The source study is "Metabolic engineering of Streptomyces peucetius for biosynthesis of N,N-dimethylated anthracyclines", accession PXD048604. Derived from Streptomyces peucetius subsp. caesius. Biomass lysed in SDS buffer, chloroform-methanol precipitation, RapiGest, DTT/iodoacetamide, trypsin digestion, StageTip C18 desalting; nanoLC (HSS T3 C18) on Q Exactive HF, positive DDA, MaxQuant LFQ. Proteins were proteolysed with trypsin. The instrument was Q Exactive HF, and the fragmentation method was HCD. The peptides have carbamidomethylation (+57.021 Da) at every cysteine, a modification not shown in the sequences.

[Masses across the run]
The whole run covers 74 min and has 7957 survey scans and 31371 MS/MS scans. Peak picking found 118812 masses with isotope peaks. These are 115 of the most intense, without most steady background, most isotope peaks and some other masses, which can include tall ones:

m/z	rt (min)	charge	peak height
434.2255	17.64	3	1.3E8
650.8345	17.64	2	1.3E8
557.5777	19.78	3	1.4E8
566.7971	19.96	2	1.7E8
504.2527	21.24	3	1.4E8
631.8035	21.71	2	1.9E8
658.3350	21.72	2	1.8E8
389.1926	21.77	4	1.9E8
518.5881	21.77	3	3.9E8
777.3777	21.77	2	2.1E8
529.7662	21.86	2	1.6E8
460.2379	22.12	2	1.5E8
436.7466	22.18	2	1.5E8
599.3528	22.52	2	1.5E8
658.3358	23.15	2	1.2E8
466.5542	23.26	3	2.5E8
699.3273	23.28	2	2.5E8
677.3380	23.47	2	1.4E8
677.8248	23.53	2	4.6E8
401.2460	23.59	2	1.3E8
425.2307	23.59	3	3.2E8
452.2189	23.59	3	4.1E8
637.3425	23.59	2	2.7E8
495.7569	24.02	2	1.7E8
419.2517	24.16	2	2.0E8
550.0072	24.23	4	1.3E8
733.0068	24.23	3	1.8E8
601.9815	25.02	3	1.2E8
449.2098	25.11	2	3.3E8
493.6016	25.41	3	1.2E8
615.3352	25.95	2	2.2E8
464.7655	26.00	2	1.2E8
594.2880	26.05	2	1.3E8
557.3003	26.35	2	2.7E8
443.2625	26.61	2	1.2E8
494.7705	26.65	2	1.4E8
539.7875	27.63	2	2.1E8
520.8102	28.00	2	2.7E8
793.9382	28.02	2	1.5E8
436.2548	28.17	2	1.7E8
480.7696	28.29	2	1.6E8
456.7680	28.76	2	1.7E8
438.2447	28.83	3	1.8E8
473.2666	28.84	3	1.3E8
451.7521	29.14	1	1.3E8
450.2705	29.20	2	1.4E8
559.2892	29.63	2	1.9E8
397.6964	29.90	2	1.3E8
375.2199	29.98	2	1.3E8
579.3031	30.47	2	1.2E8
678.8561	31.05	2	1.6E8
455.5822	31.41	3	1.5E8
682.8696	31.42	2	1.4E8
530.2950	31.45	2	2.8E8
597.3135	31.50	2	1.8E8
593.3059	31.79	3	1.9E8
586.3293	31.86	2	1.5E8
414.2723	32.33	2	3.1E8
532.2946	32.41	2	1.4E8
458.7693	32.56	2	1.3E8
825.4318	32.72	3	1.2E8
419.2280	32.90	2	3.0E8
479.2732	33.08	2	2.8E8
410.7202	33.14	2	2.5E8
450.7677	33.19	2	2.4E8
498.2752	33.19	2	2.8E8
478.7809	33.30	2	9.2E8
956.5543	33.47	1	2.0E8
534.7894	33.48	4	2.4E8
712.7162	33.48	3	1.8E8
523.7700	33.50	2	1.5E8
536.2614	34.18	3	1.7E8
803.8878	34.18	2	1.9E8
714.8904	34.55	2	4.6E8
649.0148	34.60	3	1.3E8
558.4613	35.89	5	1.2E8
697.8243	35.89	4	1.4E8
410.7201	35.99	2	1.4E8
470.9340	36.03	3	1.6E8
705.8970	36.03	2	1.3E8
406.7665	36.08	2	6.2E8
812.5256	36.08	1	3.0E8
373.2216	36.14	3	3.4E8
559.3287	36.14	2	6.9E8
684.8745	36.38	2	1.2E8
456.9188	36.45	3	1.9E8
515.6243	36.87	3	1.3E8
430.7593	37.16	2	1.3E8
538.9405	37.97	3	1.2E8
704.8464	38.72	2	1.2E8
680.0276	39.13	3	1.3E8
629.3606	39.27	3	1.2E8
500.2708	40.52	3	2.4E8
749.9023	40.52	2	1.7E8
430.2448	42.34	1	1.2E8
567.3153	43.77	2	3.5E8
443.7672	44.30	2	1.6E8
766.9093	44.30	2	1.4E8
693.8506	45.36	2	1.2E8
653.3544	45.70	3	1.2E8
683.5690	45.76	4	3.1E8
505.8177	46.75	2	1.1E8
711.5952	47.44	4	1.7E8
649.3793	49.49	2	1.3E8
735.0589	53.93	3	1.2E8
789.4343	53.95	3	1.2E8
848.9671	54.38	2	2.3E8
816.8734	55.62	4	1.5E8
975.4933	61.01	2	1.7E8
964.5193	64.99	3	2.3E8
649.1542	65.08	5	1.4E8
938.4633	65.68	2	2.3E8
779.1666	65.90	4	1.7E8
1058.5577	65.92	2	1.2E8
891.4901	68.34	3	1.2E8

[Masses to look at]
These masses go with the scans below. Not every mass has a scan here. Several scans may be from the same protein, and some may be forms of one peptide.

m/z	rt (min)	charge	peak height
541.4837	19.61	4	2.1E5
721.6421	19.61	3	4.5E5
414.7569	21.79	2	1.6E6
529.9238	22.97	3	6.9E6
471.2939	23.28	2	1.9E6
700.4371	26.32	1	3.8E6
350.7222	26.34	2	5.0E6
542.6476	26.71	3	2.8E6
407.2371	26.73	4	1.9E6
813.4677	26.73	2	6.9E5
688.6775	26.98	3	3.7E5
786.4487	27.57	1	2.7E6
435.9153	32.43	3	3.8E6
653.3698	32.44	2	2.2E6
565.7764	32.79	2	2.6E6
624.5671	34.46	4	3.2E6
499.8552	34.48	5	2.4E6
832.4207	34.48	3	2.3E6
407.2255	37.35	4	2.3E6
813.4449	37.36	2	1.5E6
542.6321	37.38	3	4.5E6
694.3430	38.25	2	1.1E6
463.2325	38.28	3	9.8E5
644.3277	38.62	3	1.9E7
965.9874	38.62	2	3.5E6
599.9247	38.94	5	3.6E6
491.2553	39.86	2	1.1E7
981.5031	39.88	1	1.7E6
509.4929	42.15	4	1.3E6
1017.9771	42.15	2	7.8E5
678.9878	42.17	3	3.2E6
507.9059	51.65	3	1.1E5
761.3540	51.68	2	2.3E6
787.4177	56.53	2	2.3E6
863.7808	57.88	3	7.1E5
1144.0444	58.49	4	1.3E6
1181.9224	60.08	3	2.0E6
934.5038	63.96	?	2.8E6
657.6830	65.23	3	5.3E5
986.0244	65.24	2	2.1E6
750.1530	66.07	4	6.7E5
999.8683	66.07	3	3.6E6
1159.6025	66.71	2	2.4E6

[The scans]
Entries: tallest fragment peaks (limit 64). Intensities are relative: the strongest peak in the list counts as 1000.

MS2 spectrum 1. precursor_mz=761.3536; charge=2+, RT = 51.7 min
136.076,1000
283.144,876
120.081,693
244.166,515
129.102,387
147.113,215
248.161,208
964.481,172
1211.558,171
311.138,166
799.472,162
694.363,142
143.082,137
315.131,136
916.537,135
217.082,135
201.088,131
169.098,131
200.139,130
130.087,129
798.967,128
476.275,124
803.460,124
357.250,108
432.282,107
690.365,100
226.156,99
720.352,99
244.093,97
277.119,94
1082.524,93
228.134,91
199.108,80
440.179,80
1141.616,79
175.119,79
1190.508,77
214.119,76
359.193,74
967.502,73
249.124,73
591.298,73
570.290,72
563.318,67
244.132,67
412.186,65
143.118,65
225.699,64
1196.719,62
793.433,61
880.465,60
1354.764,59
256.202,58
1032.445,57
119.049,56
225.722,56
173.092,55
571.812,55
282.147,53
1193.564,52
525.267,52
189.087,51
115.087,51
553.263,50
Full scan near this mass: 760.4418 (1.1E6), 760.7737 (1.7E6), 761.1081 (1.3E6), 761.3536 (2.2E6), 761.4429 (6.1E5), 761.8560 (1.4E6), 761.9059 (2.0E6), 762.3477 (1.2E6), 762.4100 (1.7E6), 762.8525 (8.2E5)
Shortlist:
#1 YFEDSSVMMTALK - high
Peaks accounted for: 147.113 y(1), 432.282 y(4), 563.318 y(5), 694.363 y(6), 793.433 y(7), 880.465 y(8), 967.502 y(9), 1082.524 y(10), 1211.558 y(11), 311.138 b(2), 440.179 b(3), 129.102 y(1)-18, 130.087 y(1)-17, 1193.564 y(11)-18, 283.144 a(2), 412.186 a(3), 173.092 internal TA, 249.124 internal FE-28, 277.119 internal FE, 120.081 immonium F, 136.076 immonium Y
Looks chimeric with: TDFDKLIVDVETK [z=2] - 217.082 b(2), 248.161 y(2), 476.275 y(4), 591.298 y(5), 690.365 y(6), 720.352 b(6), 916.537 y(8)

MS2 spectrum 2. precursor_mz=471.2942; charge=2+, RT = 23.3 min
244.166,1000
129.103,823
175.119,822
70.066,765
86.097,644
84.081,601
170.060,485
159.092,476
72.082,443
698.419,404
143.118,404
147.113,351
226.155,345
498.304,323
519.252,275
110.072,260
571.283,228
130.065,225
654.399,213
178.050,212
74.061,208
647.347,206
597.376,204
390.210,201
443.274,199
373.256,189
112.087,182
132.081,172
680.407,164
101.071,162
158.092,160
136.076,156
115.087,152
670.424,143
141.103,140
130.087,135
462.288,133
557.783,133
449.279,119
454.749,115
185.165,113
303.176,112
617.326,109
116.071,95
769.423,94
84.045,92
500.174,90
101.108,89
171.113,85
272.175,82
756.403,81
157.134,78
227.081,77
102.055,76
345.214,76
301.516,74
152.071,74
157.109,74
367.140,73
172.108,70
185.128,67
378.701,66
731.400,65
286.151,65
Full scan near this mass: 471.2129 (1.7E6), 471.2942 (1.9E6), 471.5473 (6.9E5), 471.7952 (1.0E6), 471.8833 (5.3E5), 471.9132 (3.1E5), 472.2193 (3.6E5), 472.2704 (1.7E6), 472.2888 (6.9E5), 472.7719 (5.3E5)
Shortlist:
#1 RVLEVTPK - high
Peaks accounted for: 147.113 y(1), 244.166 y(2), 345.214 y(3), 498.304 b(4), 597.376 b(5), 698.419 b(6), 129.103 y(1)-18, 130.087 y(1)-17, 226.155 y(2)-18, 680.407 b(6)-18, 670.424 a(6), 462.288 precursor-18^2+, 70.066 immonium P, 72.082 immonium V, 74.061 immonium T, 84.045 immonium E-18, 84.081 immonium K-17, 86.097 immonium L/I, 101.108 immonium K, 102.055 immonium E, 112.087 immonium R-17
Looks chimeric with: GLREDVVR [z=2] - 171.113 b(2), 175.119 y(1), 373.256 y(3), 571.283 b(5), 617.326 y(5), 769.423 b(7)

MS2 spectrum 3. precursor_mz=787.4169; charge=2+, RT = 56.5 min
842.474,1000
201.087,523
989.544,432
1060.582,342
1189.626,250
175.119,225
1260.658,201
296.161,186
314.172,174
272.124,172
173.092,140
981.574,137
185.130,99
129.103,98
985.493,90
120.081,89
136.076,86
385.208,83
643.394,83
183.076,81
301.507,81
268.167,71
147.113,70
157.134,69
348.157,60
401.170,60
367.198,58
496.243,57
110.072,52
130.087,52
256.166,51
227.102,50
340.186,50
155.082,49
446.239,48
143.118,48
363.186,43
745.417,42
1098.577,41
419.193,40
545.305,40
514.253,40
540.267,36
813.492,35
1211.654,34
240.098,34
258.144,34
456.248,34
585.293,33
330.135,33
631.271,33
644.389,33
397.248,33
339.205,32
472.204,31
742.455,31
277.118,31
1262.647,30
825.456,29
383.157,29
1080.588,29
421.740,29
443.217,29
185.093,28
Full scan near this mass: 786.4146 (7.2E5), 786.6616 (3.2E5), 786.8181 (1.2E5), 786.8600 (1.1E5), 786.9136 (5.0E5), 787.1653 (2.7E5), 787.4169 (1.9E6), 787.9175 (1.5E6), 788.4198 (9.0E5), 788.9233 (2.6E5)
Shortlist:
#1 EALAEAFPSLVAAER - high
Peaks accounted for: 175.119 y(1), 446.239 y(4), 545.305 y(5), 745.417 y(7), 842.474 y(8), 421.740 y(8)^2+, 989.544 y(9), 1060.582 y(10), 1189.626 y(11), 1260.658 y(12), 201.087 b(2), 314.172 b(3), 385.208 b(4), 514.253 b(5), 585.293 b(6), 825.456 y(8)-17, 183.076 b(2)-18, 296.161 b(3)-18, 367.198 b(4)-18, 496.243 b(5)-18, 173.092 a(2), 157.134 internal AL-28, 185.093 internal PS, 185.130 internal AL, 256.166 internal ALA, 272.124 internal AEA, 348.157 internal EAF, 397.248 internal PSLV, 419.193 internal AEAF, 120.081 immonium F

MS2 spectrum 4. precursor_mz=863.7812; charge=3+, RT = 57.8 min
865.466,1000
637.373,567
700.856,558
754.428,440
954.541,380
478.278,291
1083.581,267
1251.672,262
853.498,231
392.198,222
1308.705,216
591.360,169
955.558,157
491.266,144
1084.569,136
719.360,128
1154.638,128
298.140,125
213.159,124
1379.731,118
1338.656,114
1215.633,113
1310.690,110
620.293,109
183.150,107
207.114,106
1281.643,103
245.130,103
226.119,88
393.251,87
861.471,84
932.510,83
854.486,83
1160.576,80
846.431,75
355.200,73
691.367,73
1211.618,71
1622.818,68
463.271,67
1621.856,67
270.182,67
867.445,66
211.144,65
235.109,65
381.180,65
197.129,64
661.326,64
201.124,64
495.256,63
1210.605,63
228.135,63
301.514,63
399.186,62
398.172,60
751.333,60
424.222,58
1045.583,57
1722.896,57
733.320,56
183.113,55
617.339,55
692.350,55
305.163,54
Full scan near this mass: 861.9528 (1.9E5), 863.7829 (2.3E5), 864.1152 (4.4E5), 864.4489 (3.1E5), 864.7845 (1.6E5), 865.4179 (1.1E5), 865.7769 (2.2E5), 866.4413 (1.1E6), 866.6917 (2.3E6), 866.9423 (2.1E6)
Shortlist:
#1 IGVGNAAFHTGGQAGPAETVYLGVFR - high
Peaks accounted for: 478.278 y(4), 591.360 y(5), 754.428 y(6), 853.498 y(7), 954.541 y(8), 1083.581 y(9), 1154.638 y(10), 1251.672 y(11), 1308.705 y(12), 1379.731 y(13), 1621.856 y(16), 1722.896 y(17), 1160.576 y(23)^2+, 270.182 b(3), 867.445 b(9), 1210.605 b(13), 1281.643 b(14), 1338.656 b(15), 305.163 y(2)-17, 617.339 y(11)-18^2+, 424.222 b(5)-17, 495.256 b(6)-17, 661.326 b(15)-17^2+, 226.119 internal AGP, 298.140 internal PAE, 399.186 internal PAET, 1211.618 b(13) iso1

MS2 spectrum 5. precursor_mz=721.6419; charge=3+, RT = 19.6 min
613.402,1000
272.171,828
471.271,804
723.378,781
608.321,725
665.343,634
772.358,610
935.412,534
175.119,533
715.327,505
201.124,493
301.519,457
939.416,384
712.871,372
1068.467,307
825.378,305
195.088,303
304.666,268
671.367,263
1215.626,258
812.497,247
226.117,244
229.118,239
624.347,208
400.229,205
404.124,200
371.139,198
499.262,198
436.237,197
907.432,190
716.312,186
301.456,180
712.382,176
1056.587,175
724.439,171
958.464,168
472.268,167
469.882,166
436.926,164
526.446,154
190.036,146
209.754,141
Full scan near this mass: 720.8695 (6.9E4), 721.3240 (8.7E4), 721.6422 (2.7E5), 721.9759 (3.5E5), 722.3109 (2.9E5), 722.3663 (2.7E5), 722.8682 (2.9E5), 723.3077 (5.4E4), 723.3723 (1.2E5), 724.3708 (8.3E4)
Shortlist:
#1 AGRVDTDGYCENCGHAQPR - high
Peaks accounted for: 175.119 y(1), 272.171 y(2), 400.229 y(3), 471.271 y(4), 608.321 y(5), 304.666 y(5)^2+, 665.343 y(6), 825.378 y(7), 939.416 y(8), 1068.467 y(9), 499.262 b(5), 715.327 b(7), 772.358 b(8), 935.412 b(9), 195.088 internal GH, 226.117 internal QP, 404.124 internal CEN

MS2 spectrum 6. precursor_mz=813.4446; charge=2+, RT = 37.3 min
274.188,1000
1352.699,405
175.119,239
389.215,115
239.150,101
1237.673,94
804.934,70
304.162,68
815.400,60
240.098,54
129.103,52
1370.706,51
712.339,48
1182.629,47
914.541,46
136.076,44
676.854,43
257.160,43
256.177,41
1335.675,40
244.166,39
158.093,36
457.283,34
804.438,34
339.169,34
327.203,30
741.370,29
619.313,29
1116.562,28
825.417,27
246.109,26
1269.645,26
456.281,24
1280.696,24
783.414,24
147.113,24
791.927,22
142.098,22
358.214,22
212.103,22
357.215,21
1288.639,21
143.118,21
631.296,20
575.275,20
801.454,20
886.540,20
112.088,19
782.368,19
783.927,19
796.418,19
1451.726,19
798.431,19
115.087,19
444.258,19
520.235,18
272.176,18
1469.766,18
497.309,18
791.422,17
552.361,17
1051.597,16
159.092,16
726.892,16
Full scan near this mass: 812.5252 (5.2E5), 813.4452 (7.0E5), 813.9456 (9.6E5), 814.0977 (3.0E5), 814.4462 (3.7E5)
Shortlist:
#1 VRTSPFLLHADDVR - high
Peaks accounted for: 175.119 y(1), 274.188 y(2), 389.215 y(3), 575.275 y(5), 712.339 y(6), 825.417 y(7), 1182.629 y(10), 1269.645 y(11), 1370.706 y(12), 256.177 b(2), 444.258 b(4), 801.454 b(7), 914.541 b(8), 1051.597 b(9), 1237.673 b(11), 1352.699 b(12), 676.854 b(12)^2+, 158.093 y(1)-17, 257.160 y(2)-17, 239.150 b(2)-17, 1335.675 b(12)-17, 804.438 precursor-18^2+, 804.934 precursor-17^2+, 358.214 internal PFL, 112.088 immonium R-17

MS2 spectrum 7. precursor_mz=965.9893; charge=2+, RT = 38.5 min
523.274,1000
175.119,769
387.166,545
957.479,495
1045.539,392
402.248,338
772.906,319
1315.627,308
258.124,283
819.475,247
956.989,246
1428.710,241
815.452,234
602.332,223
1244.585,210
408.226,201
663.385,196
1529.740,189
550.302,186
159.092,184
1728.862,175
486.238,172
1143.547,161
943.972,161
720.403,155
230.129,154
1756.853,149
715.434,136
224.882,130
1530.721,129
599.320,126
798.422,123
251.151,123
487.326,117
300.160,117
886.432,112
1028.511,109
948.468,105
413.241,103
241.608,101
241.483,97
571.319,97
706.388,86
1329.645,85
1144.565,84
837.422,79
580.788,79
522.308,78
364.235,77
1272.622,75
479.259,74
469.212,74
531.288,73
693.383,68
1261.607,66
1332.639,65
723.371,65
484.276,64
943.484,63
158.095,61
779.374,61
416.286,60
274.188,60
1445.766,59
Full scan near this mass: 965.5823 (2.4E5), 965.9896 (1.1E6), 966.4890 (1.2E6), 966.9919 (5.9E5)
Shortlist:
#1 WAEVLATDTEGRAEQVR - high
Peaks accounted for: 175.119 y(1), 274.188 y(2), 402.248 y(3), 531.288 y(4), 602.332 y(5), 815.452 y(7), 1045.539 y(9), 523.274 y(9)^2+, 580.788 y(10)^2+, 1261.607 y(11), 1332.639 y(12), 723.371 y(13)^2+, 772.906 y(14)^2+, 837.422 y(15)^2+, 258.124 b(2), 387.166 b(3), 486.238 b(4), 599.320 b(5), 886.432 b(8), 1329.645 b(12), 1529.740 b(14), 1756.853 b(16), 158.095 y(1)-17, 798.422 y(7)-17, 1028.511 y(9)-17, 1143.547 y(10)-17, 1244.585 y(11)-17, 1315.627 y(12)-17, 1428.710 y(13)-17, 230.129 a(2), 1728.862 a(16), 956.989 precursor-18^2+, 957.479 precursor-17^2+, 413.241 internal AEVL, 159.092 immonium W

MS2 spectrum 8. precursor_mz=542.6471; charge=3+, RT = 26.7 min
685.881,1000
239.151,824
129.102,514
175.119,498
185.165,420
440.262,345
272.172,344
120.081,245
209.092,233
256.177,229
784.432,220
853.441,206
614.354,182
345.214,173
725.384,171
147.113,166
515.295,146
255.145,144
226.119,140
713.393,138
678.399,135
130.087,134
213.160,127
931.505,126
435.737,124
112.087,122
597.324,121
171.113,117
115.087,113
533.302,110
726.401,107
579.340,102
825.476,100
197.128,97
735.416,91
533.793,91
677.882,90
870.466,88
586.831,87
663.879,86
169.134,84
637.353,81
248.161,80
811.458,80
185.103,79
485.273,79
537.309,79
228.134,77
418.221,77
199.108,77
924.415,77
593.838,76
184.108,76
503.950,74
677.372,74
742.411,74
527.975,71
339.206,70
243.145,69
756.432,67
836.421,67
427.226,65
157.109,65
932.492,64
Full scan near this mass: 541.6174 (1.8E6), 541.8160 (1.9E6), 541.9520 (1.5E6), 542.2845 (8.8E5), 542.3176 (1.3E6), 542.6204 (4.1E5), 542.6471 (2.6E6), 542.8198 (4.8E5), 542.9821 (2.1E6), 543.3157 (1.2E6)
Shortlist:
#1 VRPTTSAAFVRPAPR - high
Peaks accounted for: 175.119 y(1), 272.172 y(2), 440.262 y(4), 586.831 y(11)^2+, 637.353 y(12)^2+, 685.881 y(13)^2+, 256.177 b(2), 713.393 b(7), 784.432 b(8), 931.505 b(9), 593.838 b(11)^2+, 677.882 b(13)^2+, 157.109 y(1)-18, 255.145 y(2)-17, 579.340 y(5)-17, 678.399 y(6)-17, 825.476 y(7)-17, 677.372 y(13)-17^2+, 239.151 b(2)-17, 120.081 b(2)-17^2+, 756.432 a(8), 171.113 internal PT-28, 199.108 internal PT, 112.087 immonium R-17

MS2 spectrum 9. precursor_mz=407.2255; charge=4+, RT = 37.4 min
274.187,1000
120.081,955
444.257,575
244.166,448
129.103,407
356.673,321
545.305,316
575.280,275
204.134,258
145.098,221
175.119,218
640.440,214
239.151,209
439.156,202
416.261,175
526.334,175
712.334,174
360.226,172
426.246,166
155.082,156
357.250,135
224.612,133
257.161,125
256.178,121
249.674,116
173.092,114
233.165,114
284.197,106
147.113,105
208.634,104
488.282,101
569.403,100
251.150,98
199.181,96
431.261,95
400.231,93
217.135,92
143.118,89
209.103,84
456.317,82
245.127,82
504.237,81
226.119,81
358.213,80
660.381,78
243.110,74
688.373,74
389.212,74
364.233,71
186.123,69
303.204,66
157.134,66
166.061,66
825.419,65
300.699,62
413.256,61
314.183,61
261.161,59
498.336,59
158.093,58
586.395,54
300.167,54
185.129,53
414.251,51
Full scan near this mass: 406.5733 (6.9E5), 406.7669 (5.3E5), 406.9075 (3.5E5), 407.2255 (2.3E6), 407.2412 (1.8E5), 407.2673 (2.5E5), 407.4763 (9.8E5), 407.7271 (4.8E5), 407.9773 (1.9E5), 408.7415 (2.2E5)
The same neutral mass as scan 6, in a different charge state and at about the same time. Shared peaks include that scan's b(2), b(4), y(1), y(2), y(3), y(5), y(6) and y(7).
Shortlist:
#1 VRTSPFLLHADDVR - high
Peaks accounted for: 175.119 y(1), 274.187 y(2), 389.212 y(3), 504.237 y(4), 575.280 y(5), 712.334 y(6), 356.673 y(6)^2+, 825.419 y(7), 256.178 b(2), 444.257 b(4), 688.373 b(6), 158.093 y(1)-17, 257.161 y(2)-17, 239.151 b(2)-17, 120.081 b(2)-17^2+, 426.246 b(4)-18, 416.261 a(4), 660.381 a(6), 209.103 internal HA, 217.135 internal PF-28, 233.165 internal FL-28, 245.127 internal PF, 251.150 internal LH, 261.161 internal FL, 358.213 internal PFL, 364.233 internal LLH, 439.156 internal HADD
Looks chimeric with: GGKIGLFGGAGVGK [z=3] - 147.113 y(1), 204.134 y(2), 303.204 y(3), 360.226 y(4), 431.261 y(5), 488.282 y(6), 526.334 b(6), 545.305 y(7)

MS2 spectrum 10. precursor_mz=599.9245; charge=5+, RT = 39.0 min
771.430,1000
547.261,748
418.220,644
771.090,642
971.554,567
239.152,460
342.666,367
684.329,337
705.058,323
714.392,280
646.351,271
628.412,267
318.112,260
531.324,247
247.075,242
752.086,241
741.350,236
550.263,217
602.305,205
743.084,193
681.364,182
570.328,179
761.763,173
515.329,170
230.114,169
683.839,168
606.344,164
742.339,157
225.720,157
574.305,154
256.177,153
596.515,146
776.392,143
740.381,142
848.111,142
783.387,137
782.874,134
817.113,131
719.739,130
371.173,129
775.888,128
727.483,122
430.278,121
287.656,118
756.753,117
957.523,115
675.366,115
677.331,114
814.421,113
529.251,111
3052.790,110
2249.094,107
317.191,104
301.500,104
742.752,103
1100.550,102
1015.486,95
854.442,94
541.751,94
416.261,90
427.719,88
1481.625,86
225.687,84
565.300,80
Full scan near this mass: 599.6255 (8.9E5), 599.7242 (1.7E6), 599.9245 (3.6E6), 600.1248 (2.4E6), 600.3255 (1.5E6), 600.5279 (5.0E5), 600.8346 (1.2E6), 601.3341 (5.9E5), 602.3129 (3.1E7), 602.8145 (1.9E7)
Shortlist:
#1 VRPTTSAAFVRPAPRPSYSVLGHEGWR via the M+1 peak - fairly high
Peaks accounted for: 418.220 y(3), 547.261 y(4), 684.329 y(5), 342.666 y(5)^2+, 741.350 y(6), 371.173 y(6)^2+, 854.442 y(7), 427.719 y(7)^2+, 602.305 y(10)^2+, 256.177 b(2), 681.364 b(19)^3+, 714.392 b(20)^3+, 752.086 b(21)^3+, 771.090 b(22)^3+, 529.251 y(4)-18, 239.152 b(2)-17, 230.114 internal SAA, 771.430 b(22)^3+ iso1

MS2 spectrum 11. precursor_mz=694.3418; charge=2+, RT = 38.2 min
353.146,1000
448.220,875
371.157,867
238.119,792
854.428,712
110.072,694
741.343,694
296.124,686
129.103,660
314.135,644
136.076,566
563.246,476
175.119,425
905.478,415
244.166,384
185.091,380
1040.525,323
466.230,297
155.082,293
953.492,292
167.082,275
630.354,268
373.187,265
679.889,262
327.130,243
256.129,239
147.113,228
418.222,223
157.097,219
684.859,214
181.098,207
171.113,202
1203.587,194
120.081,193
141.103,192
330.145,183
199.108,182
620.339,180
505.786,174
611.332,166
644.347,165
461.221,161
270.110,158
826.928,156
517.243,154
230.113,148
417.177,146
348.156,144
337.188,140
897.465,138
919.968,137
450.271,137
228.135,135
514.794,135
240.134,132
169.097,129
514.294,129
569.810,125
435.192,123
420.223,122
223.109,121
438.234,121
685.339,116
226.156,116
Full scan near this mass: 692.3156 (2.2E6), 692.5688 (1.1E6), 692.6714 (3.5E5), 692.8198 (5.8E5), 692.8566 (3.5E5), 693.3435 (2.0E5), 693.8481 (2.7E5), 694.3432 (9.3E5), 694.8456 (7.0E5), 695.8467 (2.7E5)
Shortlist:
#1 PSYSVLGHEGWR - high
Peaks accounted for: 175.119 y(1), 418.222 y(3), 741.343 y(6), 854.428 y(7), 953.492 y(8), 1040.525 y(9), 1203.587 y(10), 185.091 b(2), 348.156 b(3), 435.192 b(4), 167.082 b(2)-18, 330.145 b(3)-18, 417.177 b(4)-18, 157.097 a(2), 685.339 precursor-18^2+, 110.072 immonium H, 136.076 immonium Y

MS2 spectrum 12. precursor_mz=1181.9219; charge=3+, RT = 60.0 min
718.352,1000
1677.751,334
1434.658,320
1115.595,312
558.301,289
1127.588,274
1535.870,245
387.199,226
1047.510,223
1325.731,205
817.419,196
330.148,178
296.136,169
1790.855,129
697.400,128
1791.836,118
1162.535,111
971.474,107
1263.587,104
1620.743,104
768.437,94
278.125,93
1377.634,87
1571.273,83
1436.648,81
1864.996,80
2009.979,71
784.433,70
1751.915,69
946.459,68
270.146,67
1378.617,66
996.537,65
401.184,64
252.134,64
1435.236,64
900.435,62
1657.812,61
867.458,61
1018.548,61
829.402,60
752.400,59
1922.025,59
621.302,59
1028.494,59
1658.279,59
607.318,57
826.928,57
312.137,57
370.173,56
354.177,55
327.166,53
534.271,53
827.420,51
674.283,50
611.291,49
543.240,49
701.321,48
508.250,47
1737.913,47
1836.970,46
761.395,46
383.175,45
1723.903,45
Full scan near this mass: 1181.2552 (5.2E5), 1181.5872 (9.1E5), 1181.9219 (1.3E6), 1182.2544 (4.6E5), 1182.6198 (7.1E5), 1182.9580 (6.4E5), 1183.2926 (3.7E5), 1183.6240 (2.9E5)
Shortlist:
#1 MPTAGTDALLRPGAQATVIGWGNTDTEVPSFPDR via the M+2 peak - high
Peaks accounted for: 387.199 y(3), 534.271 y(4), 621.302 y(5), 718.352 y(6), 817.419 y(7), 946.459 y(8), 1047.510 y(9), 1162.535 y(10), 1263.587 y(11), 1377.634 y(12), 1434.658 y(13), 1620.743 y(14), 1677.751 y(15), 1790.855 y(16), 1571.273 y(30)^2+, 330.148 b(3), 401.184 b(4), 674.283 b(7), 971.474 b(10), 1127.588 b(11), 826.928 b(17)^2+, 1751.915 b(18), 1864.996 b(19), 1922.025 b(20), 370.173 y(3)-17, 701.321 y(6)-17, 312.137 b(3)-18, 383.175 b(4)-18, 867.458 b(18)-18^2+, 252.134 internal PTA-18, 270.146 internal PTA, 327.166 internal PTAG, 354.177 internal PGAQ, 543.240 internal PTAGTD

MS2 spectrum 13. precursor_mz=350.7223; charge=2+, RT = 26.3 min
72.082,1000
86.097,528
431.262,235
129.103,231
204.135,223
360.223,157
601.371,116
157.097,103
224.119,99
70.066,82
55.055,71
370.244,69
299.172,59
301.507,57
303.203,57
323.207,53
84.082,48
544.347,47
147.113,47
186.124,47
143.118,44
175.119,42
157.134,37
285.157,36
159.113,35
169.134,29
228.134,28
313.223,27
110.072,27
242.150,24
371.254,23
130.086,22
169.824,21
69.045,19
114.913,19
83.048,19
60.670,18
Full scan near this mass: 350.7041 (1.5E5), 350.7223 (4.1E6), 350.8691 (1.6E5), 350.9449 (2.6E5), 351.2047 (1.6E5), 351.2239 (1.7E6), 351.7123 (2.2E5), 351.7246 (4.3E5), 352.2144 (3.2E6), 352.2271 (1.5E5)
Shortlist:
#1 VGIAGVGK - high
Peaks accounted for: 147.113 y(1), 204.135 y(2), 303.203 y(3), 360.223 y(4), 431.262 y(5), 544.347 y(6), 601.371 y(7), 157.097 b(2), 130.086 y(1)-17, 186.124 y(2)-18, 323.207 b(4)-18, 129.103 a(2), 228.134 internal AGV, 242.150 internal GIA, 285.157 internal AGVG, 299.172 internal GIAG, 72.082 immonium V, 84.082 immonium K-17, 86.097 immonium L/I

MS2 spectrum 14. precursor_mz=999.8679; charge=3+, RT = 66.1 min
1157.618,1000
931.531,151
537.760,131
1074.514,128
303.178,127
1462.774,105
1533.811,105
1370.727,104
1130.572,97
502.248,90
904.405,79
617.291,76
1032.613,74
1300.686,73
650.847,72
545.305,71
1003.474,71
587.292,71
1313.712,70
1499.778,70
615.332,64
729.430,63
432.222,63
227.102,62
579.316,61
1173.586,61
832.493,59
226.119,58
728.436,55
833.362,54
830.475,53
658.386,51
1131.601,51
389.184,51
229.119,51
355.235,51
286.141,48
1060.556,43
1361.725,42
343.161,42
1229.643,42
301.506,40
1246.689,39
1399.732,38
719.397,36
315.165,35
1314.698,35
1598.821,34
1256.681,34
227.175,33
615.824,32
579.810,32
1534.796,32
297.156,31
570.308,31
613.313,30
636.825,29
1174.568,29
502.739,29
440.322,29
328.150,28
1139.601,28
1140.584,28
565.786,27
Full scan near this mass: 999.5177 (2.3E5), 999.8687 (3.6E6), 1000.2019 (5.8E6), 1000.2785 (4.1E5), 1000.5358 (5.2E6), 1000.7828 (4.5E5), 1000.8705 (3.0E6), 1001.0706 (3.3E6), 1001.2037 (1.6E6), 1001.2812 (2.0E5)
Shortlist:
#1 LLPQYLDTDAVAVVEGGVPETTALLEQR - high
Peaks accounted for: 303.178 y(2), 432.222 y(3), 545.305 y(4), 658.386 y(5), 729.430 y(6), 830.475 y(7), 931.531 y(8), 1060.556 y(9), 1157.618 y(10), 579.316 y(10)^2+, 1256.681 y(11), 1313.712 y(12), 1370.727 y(13), 1499.778 y(14), 1598.821 y(15), 227.175 b(2), 728.436 b(6), 1130.572 b(10), 1229.643 b(11), 1300.686 b(12), 1399.732 b(13), 1139.601 y(10)-18, 1140.584 y(10)-17, 570.308 y(10)-18^2+, 226.119 internal PQ, 227.102 internal PE, 229.119 internal LD, 286.141 internal DAV, 328.150 internal PET, 343.161 internal VEGG, 389.184 internal PQY, 617.291 internal PQYLD

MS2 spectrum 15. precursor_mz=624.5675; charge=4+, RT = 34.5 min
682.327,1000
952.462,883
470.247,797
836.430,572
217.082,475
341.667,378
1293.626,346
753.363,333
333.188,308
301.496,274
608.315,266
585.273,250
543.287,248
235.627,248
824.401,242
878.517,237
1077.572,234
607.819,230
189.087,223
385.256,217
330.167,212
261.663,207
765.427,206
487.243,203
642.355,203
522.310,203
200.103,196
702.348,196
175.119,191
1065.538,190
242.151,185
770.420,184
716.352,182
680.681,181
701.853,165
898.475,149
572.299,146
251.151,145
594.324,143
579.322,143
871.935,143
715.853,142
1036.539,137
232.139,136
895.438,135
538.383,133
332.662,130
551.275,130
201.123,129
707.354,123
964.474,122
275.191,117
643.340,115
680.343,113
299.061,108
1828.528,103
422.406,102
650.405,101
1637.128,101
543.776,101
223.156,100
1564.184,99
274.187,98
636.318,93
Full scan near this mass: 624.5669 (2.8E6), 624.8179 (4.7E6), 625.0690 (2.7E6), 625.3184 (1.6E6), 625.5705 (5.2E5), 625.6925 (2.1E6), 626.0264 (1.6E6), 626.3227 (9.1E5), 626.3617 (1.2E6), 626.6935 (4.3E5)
Shortlist:
#1 TDLQPRPIDAADHLGAAAPDHTGR - high
Peaks accounted for: 175.119 y(1), 232.139 y(2), 333.188 y(3), 470.247 y(4), 235.627 y(4)^2+, 585.273 y(5), 682.327 y(6), 341.667 y(6)^2+, 753.363 y(7), 824.401 y(8), 895.438 y(9), 952.462 y(10), 1065.538 y(11), 487.243 y(15)^3+, 217.082 b(2), 330.167 b(3), 1036.539 b(9), 1293.626 b(12), 715.853 b(13)^2+, 836.430 b(16)^2+, 871.935 b(17)^2+, 332.662 y(6)-18^2+, 189.087 a(2), 200.103 internal GAA, 223.156 internal HL-28, 242.151 internal LQ, 251.151 internal HL, 579.322 internal PRPID, 716.352 b(13)^2+ iso1

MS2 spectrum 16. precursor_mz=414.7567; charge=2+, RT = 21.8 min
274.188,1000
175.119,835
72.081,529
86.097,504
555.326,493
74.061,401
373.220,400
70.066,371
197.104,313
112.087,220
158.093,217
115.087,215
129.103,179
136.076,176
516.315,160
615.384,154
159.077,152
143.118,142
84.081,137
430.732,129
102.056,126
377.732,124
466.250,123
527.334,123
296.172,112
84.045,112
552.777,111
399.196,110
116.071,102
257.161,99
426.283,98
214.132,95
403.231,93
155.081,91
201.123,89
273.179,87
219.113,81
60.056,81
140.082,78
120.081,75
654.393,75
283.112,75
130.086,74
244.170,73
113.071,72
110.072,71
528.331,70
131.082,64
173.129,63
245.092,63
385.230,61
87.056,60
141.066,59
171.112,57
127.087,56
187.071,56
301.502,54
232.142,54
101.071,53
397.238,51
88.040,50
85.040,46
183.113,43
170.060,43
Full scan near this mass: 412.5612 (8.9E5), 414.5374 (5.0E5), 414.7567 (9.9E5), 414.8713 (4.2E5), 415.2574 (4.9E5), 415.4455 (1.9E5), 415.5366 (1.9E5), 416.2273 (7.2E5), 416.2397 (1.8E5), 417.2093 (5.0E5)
Shortlist:
#1 GRVLEVR - high
Peaks accounted for: 175.119 y(1), 274.188 y(2), 403.231 y(3), 516.315 y(4), 615.384 y(5), 214.132 b(2), 426.283 b(4), 555.326 b(5), 654.393 b(6), 158.093 y(1)-17, 257.161 y(2)-17, 377.732 y(6)-17^2+, 197.104 b(2)-17, 296.172 b(3)-17, 527.334 a(5), 72.081 immonium V, 84.045 immonium E-18, 86.097 immonium L/I, 102.056 immonium E, 112.087 immonium R-17

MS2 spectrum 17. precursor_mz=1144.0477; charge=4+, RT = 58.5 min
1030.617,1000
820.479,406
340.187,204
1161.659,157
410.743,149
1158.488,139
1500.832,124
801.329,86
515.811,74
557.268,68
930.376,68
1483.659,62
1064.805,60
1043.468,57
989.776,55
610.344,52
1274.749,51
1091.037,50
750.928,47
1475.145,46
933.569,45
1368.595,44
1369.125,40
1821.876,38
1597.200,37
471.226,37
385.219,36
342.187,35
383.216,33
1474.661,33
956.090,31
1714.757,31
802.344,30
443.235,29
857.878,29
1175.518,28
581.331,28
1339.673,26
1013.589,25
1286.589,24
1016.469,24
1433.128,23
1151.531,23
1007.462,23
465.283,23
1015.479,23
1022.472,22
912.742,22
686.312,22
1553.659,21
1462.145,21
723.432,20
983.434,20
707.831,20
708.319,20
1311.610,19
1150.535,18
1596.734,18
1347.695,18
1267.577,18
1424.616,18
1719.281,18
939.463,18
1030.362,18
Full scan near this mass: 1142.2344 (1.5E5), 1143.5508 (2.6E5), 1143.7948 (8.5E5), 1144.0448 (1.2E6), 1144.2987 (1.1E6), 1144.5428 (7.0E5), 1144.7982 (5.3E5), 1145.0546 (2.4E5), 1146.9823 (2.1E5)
Shortlist: no confident match

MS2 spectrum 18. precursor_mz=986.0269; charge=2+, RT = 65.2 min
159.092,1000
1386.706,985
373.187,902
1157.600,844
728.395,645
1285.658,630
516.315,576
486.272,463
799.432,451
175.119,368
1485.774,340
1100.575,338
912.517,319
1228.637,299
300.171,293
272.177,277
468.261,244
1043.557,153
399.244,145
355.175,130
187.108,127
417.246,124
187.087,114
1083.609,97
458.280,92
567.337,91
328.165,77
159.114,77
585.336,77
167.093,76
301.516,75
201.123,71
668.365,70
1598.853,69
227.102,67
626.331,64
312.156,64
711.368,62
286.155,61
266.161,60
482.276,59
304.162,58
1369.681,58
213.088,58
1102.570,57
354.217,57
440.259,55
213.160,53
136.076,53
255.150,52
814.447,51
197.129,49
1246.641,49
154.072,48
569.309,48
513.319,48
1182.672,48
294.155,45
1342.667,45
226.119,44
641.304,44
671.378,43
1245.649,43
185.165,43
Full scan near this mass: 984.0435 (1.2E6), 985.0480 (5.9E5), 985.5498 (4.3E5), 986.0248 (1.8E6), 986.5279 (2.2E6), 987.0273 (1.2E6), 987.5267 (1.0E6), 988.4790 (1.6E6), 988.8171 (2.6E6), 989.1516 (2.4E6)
Shortlist:
#1 SVWLVTGAGGMLAPDVLER - high
Peaks accounted for: 175.119 y(1), 304.162 y(2), 417.246 y(3), 516.315 y(4), 728.395 y(6), 799.432 y(7), 912.517 y(8), 1043.557 y(9), 1100.575 y(10), 1157.600 y(11), 1228.637 y(12), 1285.658 y(13), 1386.706 y(14), 1485.774 y(15), 1598.853 y(16), 187.108 b(2), 373.187 b(3), 486.272 b(4), 585.336 b(5), 814.447 b(8), 286.155 y(2)-18, 711.368 y(6)-17, 1369.681 y(14)-17, 355.175 b(3)-18, 468.261 b(4)-18, 159.114 a(2), 458.280 a(4), 185.165 internal LV-28, 201.123 internal VT, 213.088 internal PD, 213.160 internal LV, 272.177 internal WL-28, 300.171 internal WL, 312.156 internal PDV, 159.092 immonium W

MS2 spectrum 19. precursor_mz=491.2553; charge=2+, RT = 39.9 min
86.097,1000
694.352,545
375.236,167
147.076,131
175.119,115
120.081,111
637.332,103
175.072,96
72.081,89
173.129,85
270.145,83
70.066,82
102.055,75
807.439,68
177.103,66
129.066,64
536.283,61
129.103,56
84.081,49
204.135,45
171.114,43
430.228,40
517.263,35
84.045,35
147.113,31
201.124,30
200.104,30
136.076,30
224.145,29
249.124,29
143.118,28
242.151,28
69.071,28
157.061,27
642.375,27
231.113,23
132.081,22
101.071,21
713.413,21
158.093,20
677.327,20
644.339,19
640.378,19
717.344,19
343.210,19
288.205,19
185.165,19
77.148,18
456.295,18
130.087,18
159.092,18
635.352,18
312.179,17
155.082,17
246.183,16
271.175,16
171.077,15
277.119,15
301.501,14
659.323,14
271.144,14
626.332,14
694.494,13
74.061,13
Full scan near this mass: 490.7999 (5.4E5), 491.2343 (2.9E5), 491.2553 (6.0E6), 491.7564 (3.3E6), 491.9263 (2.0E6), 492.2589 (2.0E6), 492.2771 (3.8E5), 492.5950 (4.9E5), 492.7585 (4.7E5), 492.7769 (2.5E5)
Shortlist:
#1 SSIGFDSLR - high
Peaks accounted for: 175.119 y(1), 288.205 y(2), 375.236 y(3), 637.332 y(5), 694.352 y(6), 807.439 y(7), 175.072 b(2), 158.093 y(1)-17, 271.175 y(2)-17, 677.327 y(6)-17, 157.061 b(2)-18, 270.145 b(3)-18, 147.076 a(2), 143.118 internal IG-28, 171.114 internal IG, 173.129 internal SI-28, 201.124 internal SI, 86.097 immonium L/I, 120.081 immonium F

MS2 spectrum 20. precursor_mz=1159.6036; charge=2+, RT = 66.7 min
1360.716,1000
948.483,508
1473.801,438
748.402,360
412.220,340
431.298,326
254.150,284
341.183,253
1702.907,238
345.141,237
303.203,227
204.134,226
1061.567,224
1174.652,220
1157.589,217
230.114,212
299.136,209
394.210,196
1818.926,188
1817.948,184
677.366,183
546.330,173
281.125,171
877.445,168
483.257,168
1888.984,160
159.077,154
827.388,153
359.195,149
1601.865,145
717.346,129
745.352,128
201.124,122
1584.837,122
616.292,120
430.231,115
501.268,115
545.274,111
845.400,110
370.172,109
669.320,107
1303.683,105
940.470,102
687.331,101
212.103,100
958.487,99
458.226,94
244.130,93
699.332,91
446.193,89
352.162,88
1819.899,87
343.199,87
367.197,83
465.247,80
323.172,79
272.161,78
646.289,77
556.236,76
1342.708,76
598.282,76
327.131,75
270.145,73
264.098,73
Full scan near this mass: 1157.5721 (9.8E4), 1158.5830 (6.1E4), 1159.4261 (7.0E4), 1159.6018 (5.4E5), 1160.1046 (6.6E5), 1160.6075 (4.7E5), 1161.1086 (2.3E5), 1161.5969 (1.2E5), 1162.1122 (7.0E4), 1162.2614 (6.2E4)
Shortlist: not identified

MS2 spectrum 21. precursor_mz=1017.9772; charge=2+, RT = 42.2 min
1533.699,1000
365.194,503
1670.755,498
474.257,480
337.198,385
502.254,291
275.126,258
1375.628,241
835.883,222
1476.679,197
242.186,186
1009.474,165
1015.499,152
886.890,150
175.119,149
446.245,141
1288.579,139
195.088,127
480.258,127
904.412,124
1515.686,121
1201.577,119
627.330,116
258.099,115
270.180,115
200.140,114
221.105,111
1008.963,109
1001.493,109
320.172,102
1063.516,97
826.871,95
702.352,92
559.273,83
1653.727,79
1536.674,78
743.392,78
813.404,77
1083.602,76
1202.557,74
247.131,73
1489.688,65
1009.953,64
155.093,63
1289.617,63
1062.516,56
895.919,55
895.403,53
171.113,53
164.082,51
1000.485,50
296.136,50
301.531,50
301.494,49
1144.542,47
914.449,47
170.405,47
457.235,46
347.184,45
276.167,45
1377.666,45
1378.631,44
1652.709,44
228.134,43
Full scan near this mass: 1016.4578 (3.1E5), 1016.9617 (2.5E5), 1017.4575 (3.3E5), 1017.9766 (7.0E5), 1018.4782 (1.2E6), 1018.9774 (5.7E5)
Shortlist:
#1 AGVHHGTSSGETTWFGFTR - high
Peaks accounted for: 175.119 y(1), 276.167 y(2), 480.258 y(4), 627.330 y(5), 813.404 y(6), 914.449 y(7), 1015.499 y(8), 1144.542 y(9), 1201.577 y(10), 1375.628 y(12), 1476.679 y(13), 1533.699 y(14), 1670.755 y(15), 835.883 y(15)^2+, 904.412 y(16)^2+, 228.134 b(3), 365.194 b(4), 502.254 b(5), 559.273 b(6), 1515.686 y(14)-18, 1653.727 y(15)-17, 826.871 y(15)-18^2+, 895.403 y(16)-18^2+, 347.184 b(4)-18, 200.140 a(3), 337.198 a(4), 474.257 a(5), 1008.963 precursor-18^2+, 195.088 internal HG, 247.131 internal HH-28, 275.126 internal HH, 296.136 internal HGT

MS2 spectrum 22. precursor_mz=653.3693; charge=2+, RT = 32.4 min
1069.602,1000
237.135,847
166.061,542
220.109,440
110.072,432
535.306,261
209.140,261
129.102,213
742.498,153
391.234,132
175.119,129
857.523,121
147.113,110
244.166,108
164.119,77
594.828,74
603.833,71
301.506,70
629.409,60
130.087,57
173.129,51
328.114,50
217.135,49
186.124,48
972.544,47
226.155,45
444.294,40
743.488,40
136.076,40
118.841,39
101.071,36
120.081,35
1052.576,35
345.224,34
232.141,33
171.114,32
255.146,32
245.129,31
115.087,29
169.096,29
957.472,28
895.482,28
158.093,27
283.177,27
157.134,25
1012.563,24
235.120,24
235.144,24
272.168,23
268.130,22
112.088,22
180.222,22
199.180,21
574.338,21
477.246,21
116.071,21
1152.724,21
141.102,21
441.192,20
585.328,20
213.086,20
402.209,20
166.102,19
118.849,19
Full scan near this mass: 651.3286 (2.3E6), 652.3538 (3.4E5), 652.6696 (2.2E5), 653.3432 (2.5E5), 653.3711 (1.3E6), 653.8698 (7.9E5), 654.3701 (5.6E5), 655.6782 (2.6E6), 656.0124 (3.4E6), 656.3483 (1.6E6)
Shortlist:
#1 VHPDDLGKVIGR - high
Peaks accounted for: 175.119 y(1), 232.141 y(2), 345.224 y(3), 444.294 y(4), 629.409 y(6), 742.498 y(7), 857.523 y(8), 972.544 y(9), 1069.602 y(10), 535.306 y(10)^2+, 603.833 y(11)^2+, 237.135 b(2), 158.093 y(1)-17, 1052.576 y(10)-17, 594.828 y(11)-18^2+, 209.140 a(2), 171.114 internal LG, 186.124 internal GK, 213.086 internal PD, 235.120 internal HP, 328.114 internal PDD, 110.072 immonium H, 112.088 immonium R-17

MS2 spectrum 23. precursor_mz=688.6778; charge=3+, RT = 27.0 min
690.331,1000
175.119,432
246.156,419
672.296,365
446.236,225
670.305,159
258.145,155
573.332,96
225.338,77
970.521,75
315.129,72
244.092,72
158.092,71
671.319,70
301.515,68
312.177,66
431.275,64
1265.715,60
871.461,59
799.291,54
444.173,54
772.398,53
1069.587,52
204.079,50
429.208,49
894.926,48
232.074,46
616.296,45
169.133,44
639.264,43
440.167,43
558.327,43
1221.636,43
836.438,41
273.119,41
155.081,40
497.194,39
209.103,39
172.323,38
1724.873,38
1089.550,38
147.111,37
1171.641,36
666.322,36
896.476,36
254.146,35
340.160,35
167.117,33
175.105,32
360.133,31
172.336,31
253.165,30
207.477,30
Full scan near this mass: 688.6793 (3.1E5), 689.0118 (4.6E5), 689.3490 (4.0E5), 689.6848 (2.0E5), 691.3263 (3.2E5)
Shortlist:
#1 CAQHAACPVVVVRPAGDEK - high
Peaks accounted for: 147.111 y(1), 616.296 y(6), 772.398 y(7), 871.461 y(8), 970.521 y(9), 1069.587 y(10), 1265.715 y(12), 232.074 b(2), 360.133 b(3), 497.194 b(4), 639.264 b(6), 799.291 b(7), 894.926 b(17)^2+, 258.145 y(2)-18, 440.167 b(8)-17^2+, 204.079 a(2)

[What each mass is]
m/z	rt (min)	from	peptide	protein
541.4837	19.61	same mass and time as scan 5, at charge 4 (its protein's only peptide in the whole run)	AGRVDTDGYCENCGHAQPR	Protein phosphatase 2C domain-containing protein (A0ABY6I5A5) (rests on one peptide)
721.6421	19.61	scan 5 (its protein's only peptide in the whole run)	AGRVDTDGYCENCGHAQPR	Protein phosphatase 2C domain-containing protein (A0ABY6I5A5) (rests on one peptide)
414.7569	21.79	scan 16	GRVLEVR	khpA
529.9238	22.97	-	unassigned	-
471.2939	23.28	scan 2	RVLEVTPK	-
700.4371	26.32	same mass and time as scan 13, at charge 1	VGIAGVGK	-
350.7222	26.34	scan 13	VGIAGVGK	-
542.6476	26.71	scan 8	VRPTTSAAFVRPAPR	rfbD
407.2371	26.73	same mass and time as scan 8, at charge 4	VRPTTSAAFVRPAPR	rfbD
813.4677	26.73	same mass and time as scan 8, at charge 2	VRPTTSAAFVRPAPR	rfbD
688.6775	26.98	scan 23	CAQHAACPVVVVRPAGDEK	-
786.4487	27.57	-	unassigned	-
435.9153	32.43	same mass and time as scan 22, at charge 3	VHPDDLGKVIGR	khpA
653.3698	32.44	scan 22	VHPDDLGKVIGR	khpA
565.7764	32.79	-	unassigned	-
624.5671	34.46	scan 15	TDLQPRPIDAADHLGAAAPDHTGR	-
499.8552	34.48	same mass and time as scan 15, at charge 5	TDLQPRPIDAADHLGAAAPDHTGR	-
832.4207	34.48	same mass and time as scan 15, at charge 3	TDLQPRPIDAADHLGAAAPDHTGR	-
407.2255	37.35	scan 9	VRTSPFLLHADDVR	-
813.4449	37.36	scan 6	VRTSPFLLHADDVR	-
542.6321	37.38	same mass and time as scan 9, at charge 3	VRTSPFLLHADDVR	-
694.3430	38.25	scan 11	PSYSVLGHEGWR	rfbD
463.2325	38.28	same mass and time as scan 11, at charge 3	PSYSVLGHEGWR	rfbD
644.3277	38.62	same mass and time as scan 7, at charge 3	WAEVLATDTEGRAEQVR	-
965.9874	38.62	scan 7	WAEVLATDTEGRAEQVR	-
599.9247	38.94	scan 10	VRPTTSAAFVRPAPRPSYSVLGHEGWR via the M+1 peak	rfbD
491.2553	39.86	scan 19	SSIGFDSLR	-
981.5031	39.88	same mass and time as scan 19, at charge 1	SSIGFDSLR	-
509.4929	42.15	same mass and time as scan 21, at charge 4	AGVHHGTSSGETTWFGFTR	rfbD
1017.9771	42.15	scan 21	AGVHHGTSSGETTWFGFTR	rfbD
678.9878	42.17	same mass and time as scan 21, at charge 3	AGVHHGTSSGETTWFGFTR	rfbD
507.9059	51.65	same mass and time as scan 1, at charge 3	YFEDSSVMMTALK	-
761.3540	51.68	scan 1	YFEDSSVMMTALK	-
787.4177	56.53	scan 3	EALAEAFPSLVAAER	rfbD
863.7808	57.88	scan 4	IGVGNAAFHTGGQAGPAETVYLGVFR	-
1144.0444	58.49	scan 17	unassigned	-
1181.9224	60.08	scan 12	MPTAGTDALLRPGAQATVIGWGNTDTEVPSFPDR via the M+2 peak	-
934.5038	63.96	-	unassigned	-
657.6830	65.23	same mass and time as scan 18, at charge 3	SVWLVTGAGGMLAPDVLER	rfbD
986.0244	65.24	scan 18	SVWLVTGAGGMLAPDVLER	rfbD
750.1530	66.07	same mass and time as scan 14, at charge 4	LLPQYLDTDAVAVVEGGVPETTALLEQR	-
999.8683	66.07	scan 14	LLPQYLDTDAVAVVEGGVPETTALLEQR	-
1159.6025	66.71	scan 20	unassigned	-

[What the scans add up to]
- Scans 3, 8, 10, 11, 18 and 21: 6 peptides of dTDP-4-dehydrorhamnose reductase (rfbD, A0ABY6I531). These scans cover residues 2-20, 209-227, 240-266 and 278-292 of its 301 residues.
- Scans 16 and 22: 2 peptides of RNA-binding protein KhpA (khpA, A0ABY6IER5). These scans cover residues 30-48 of its 79 residues.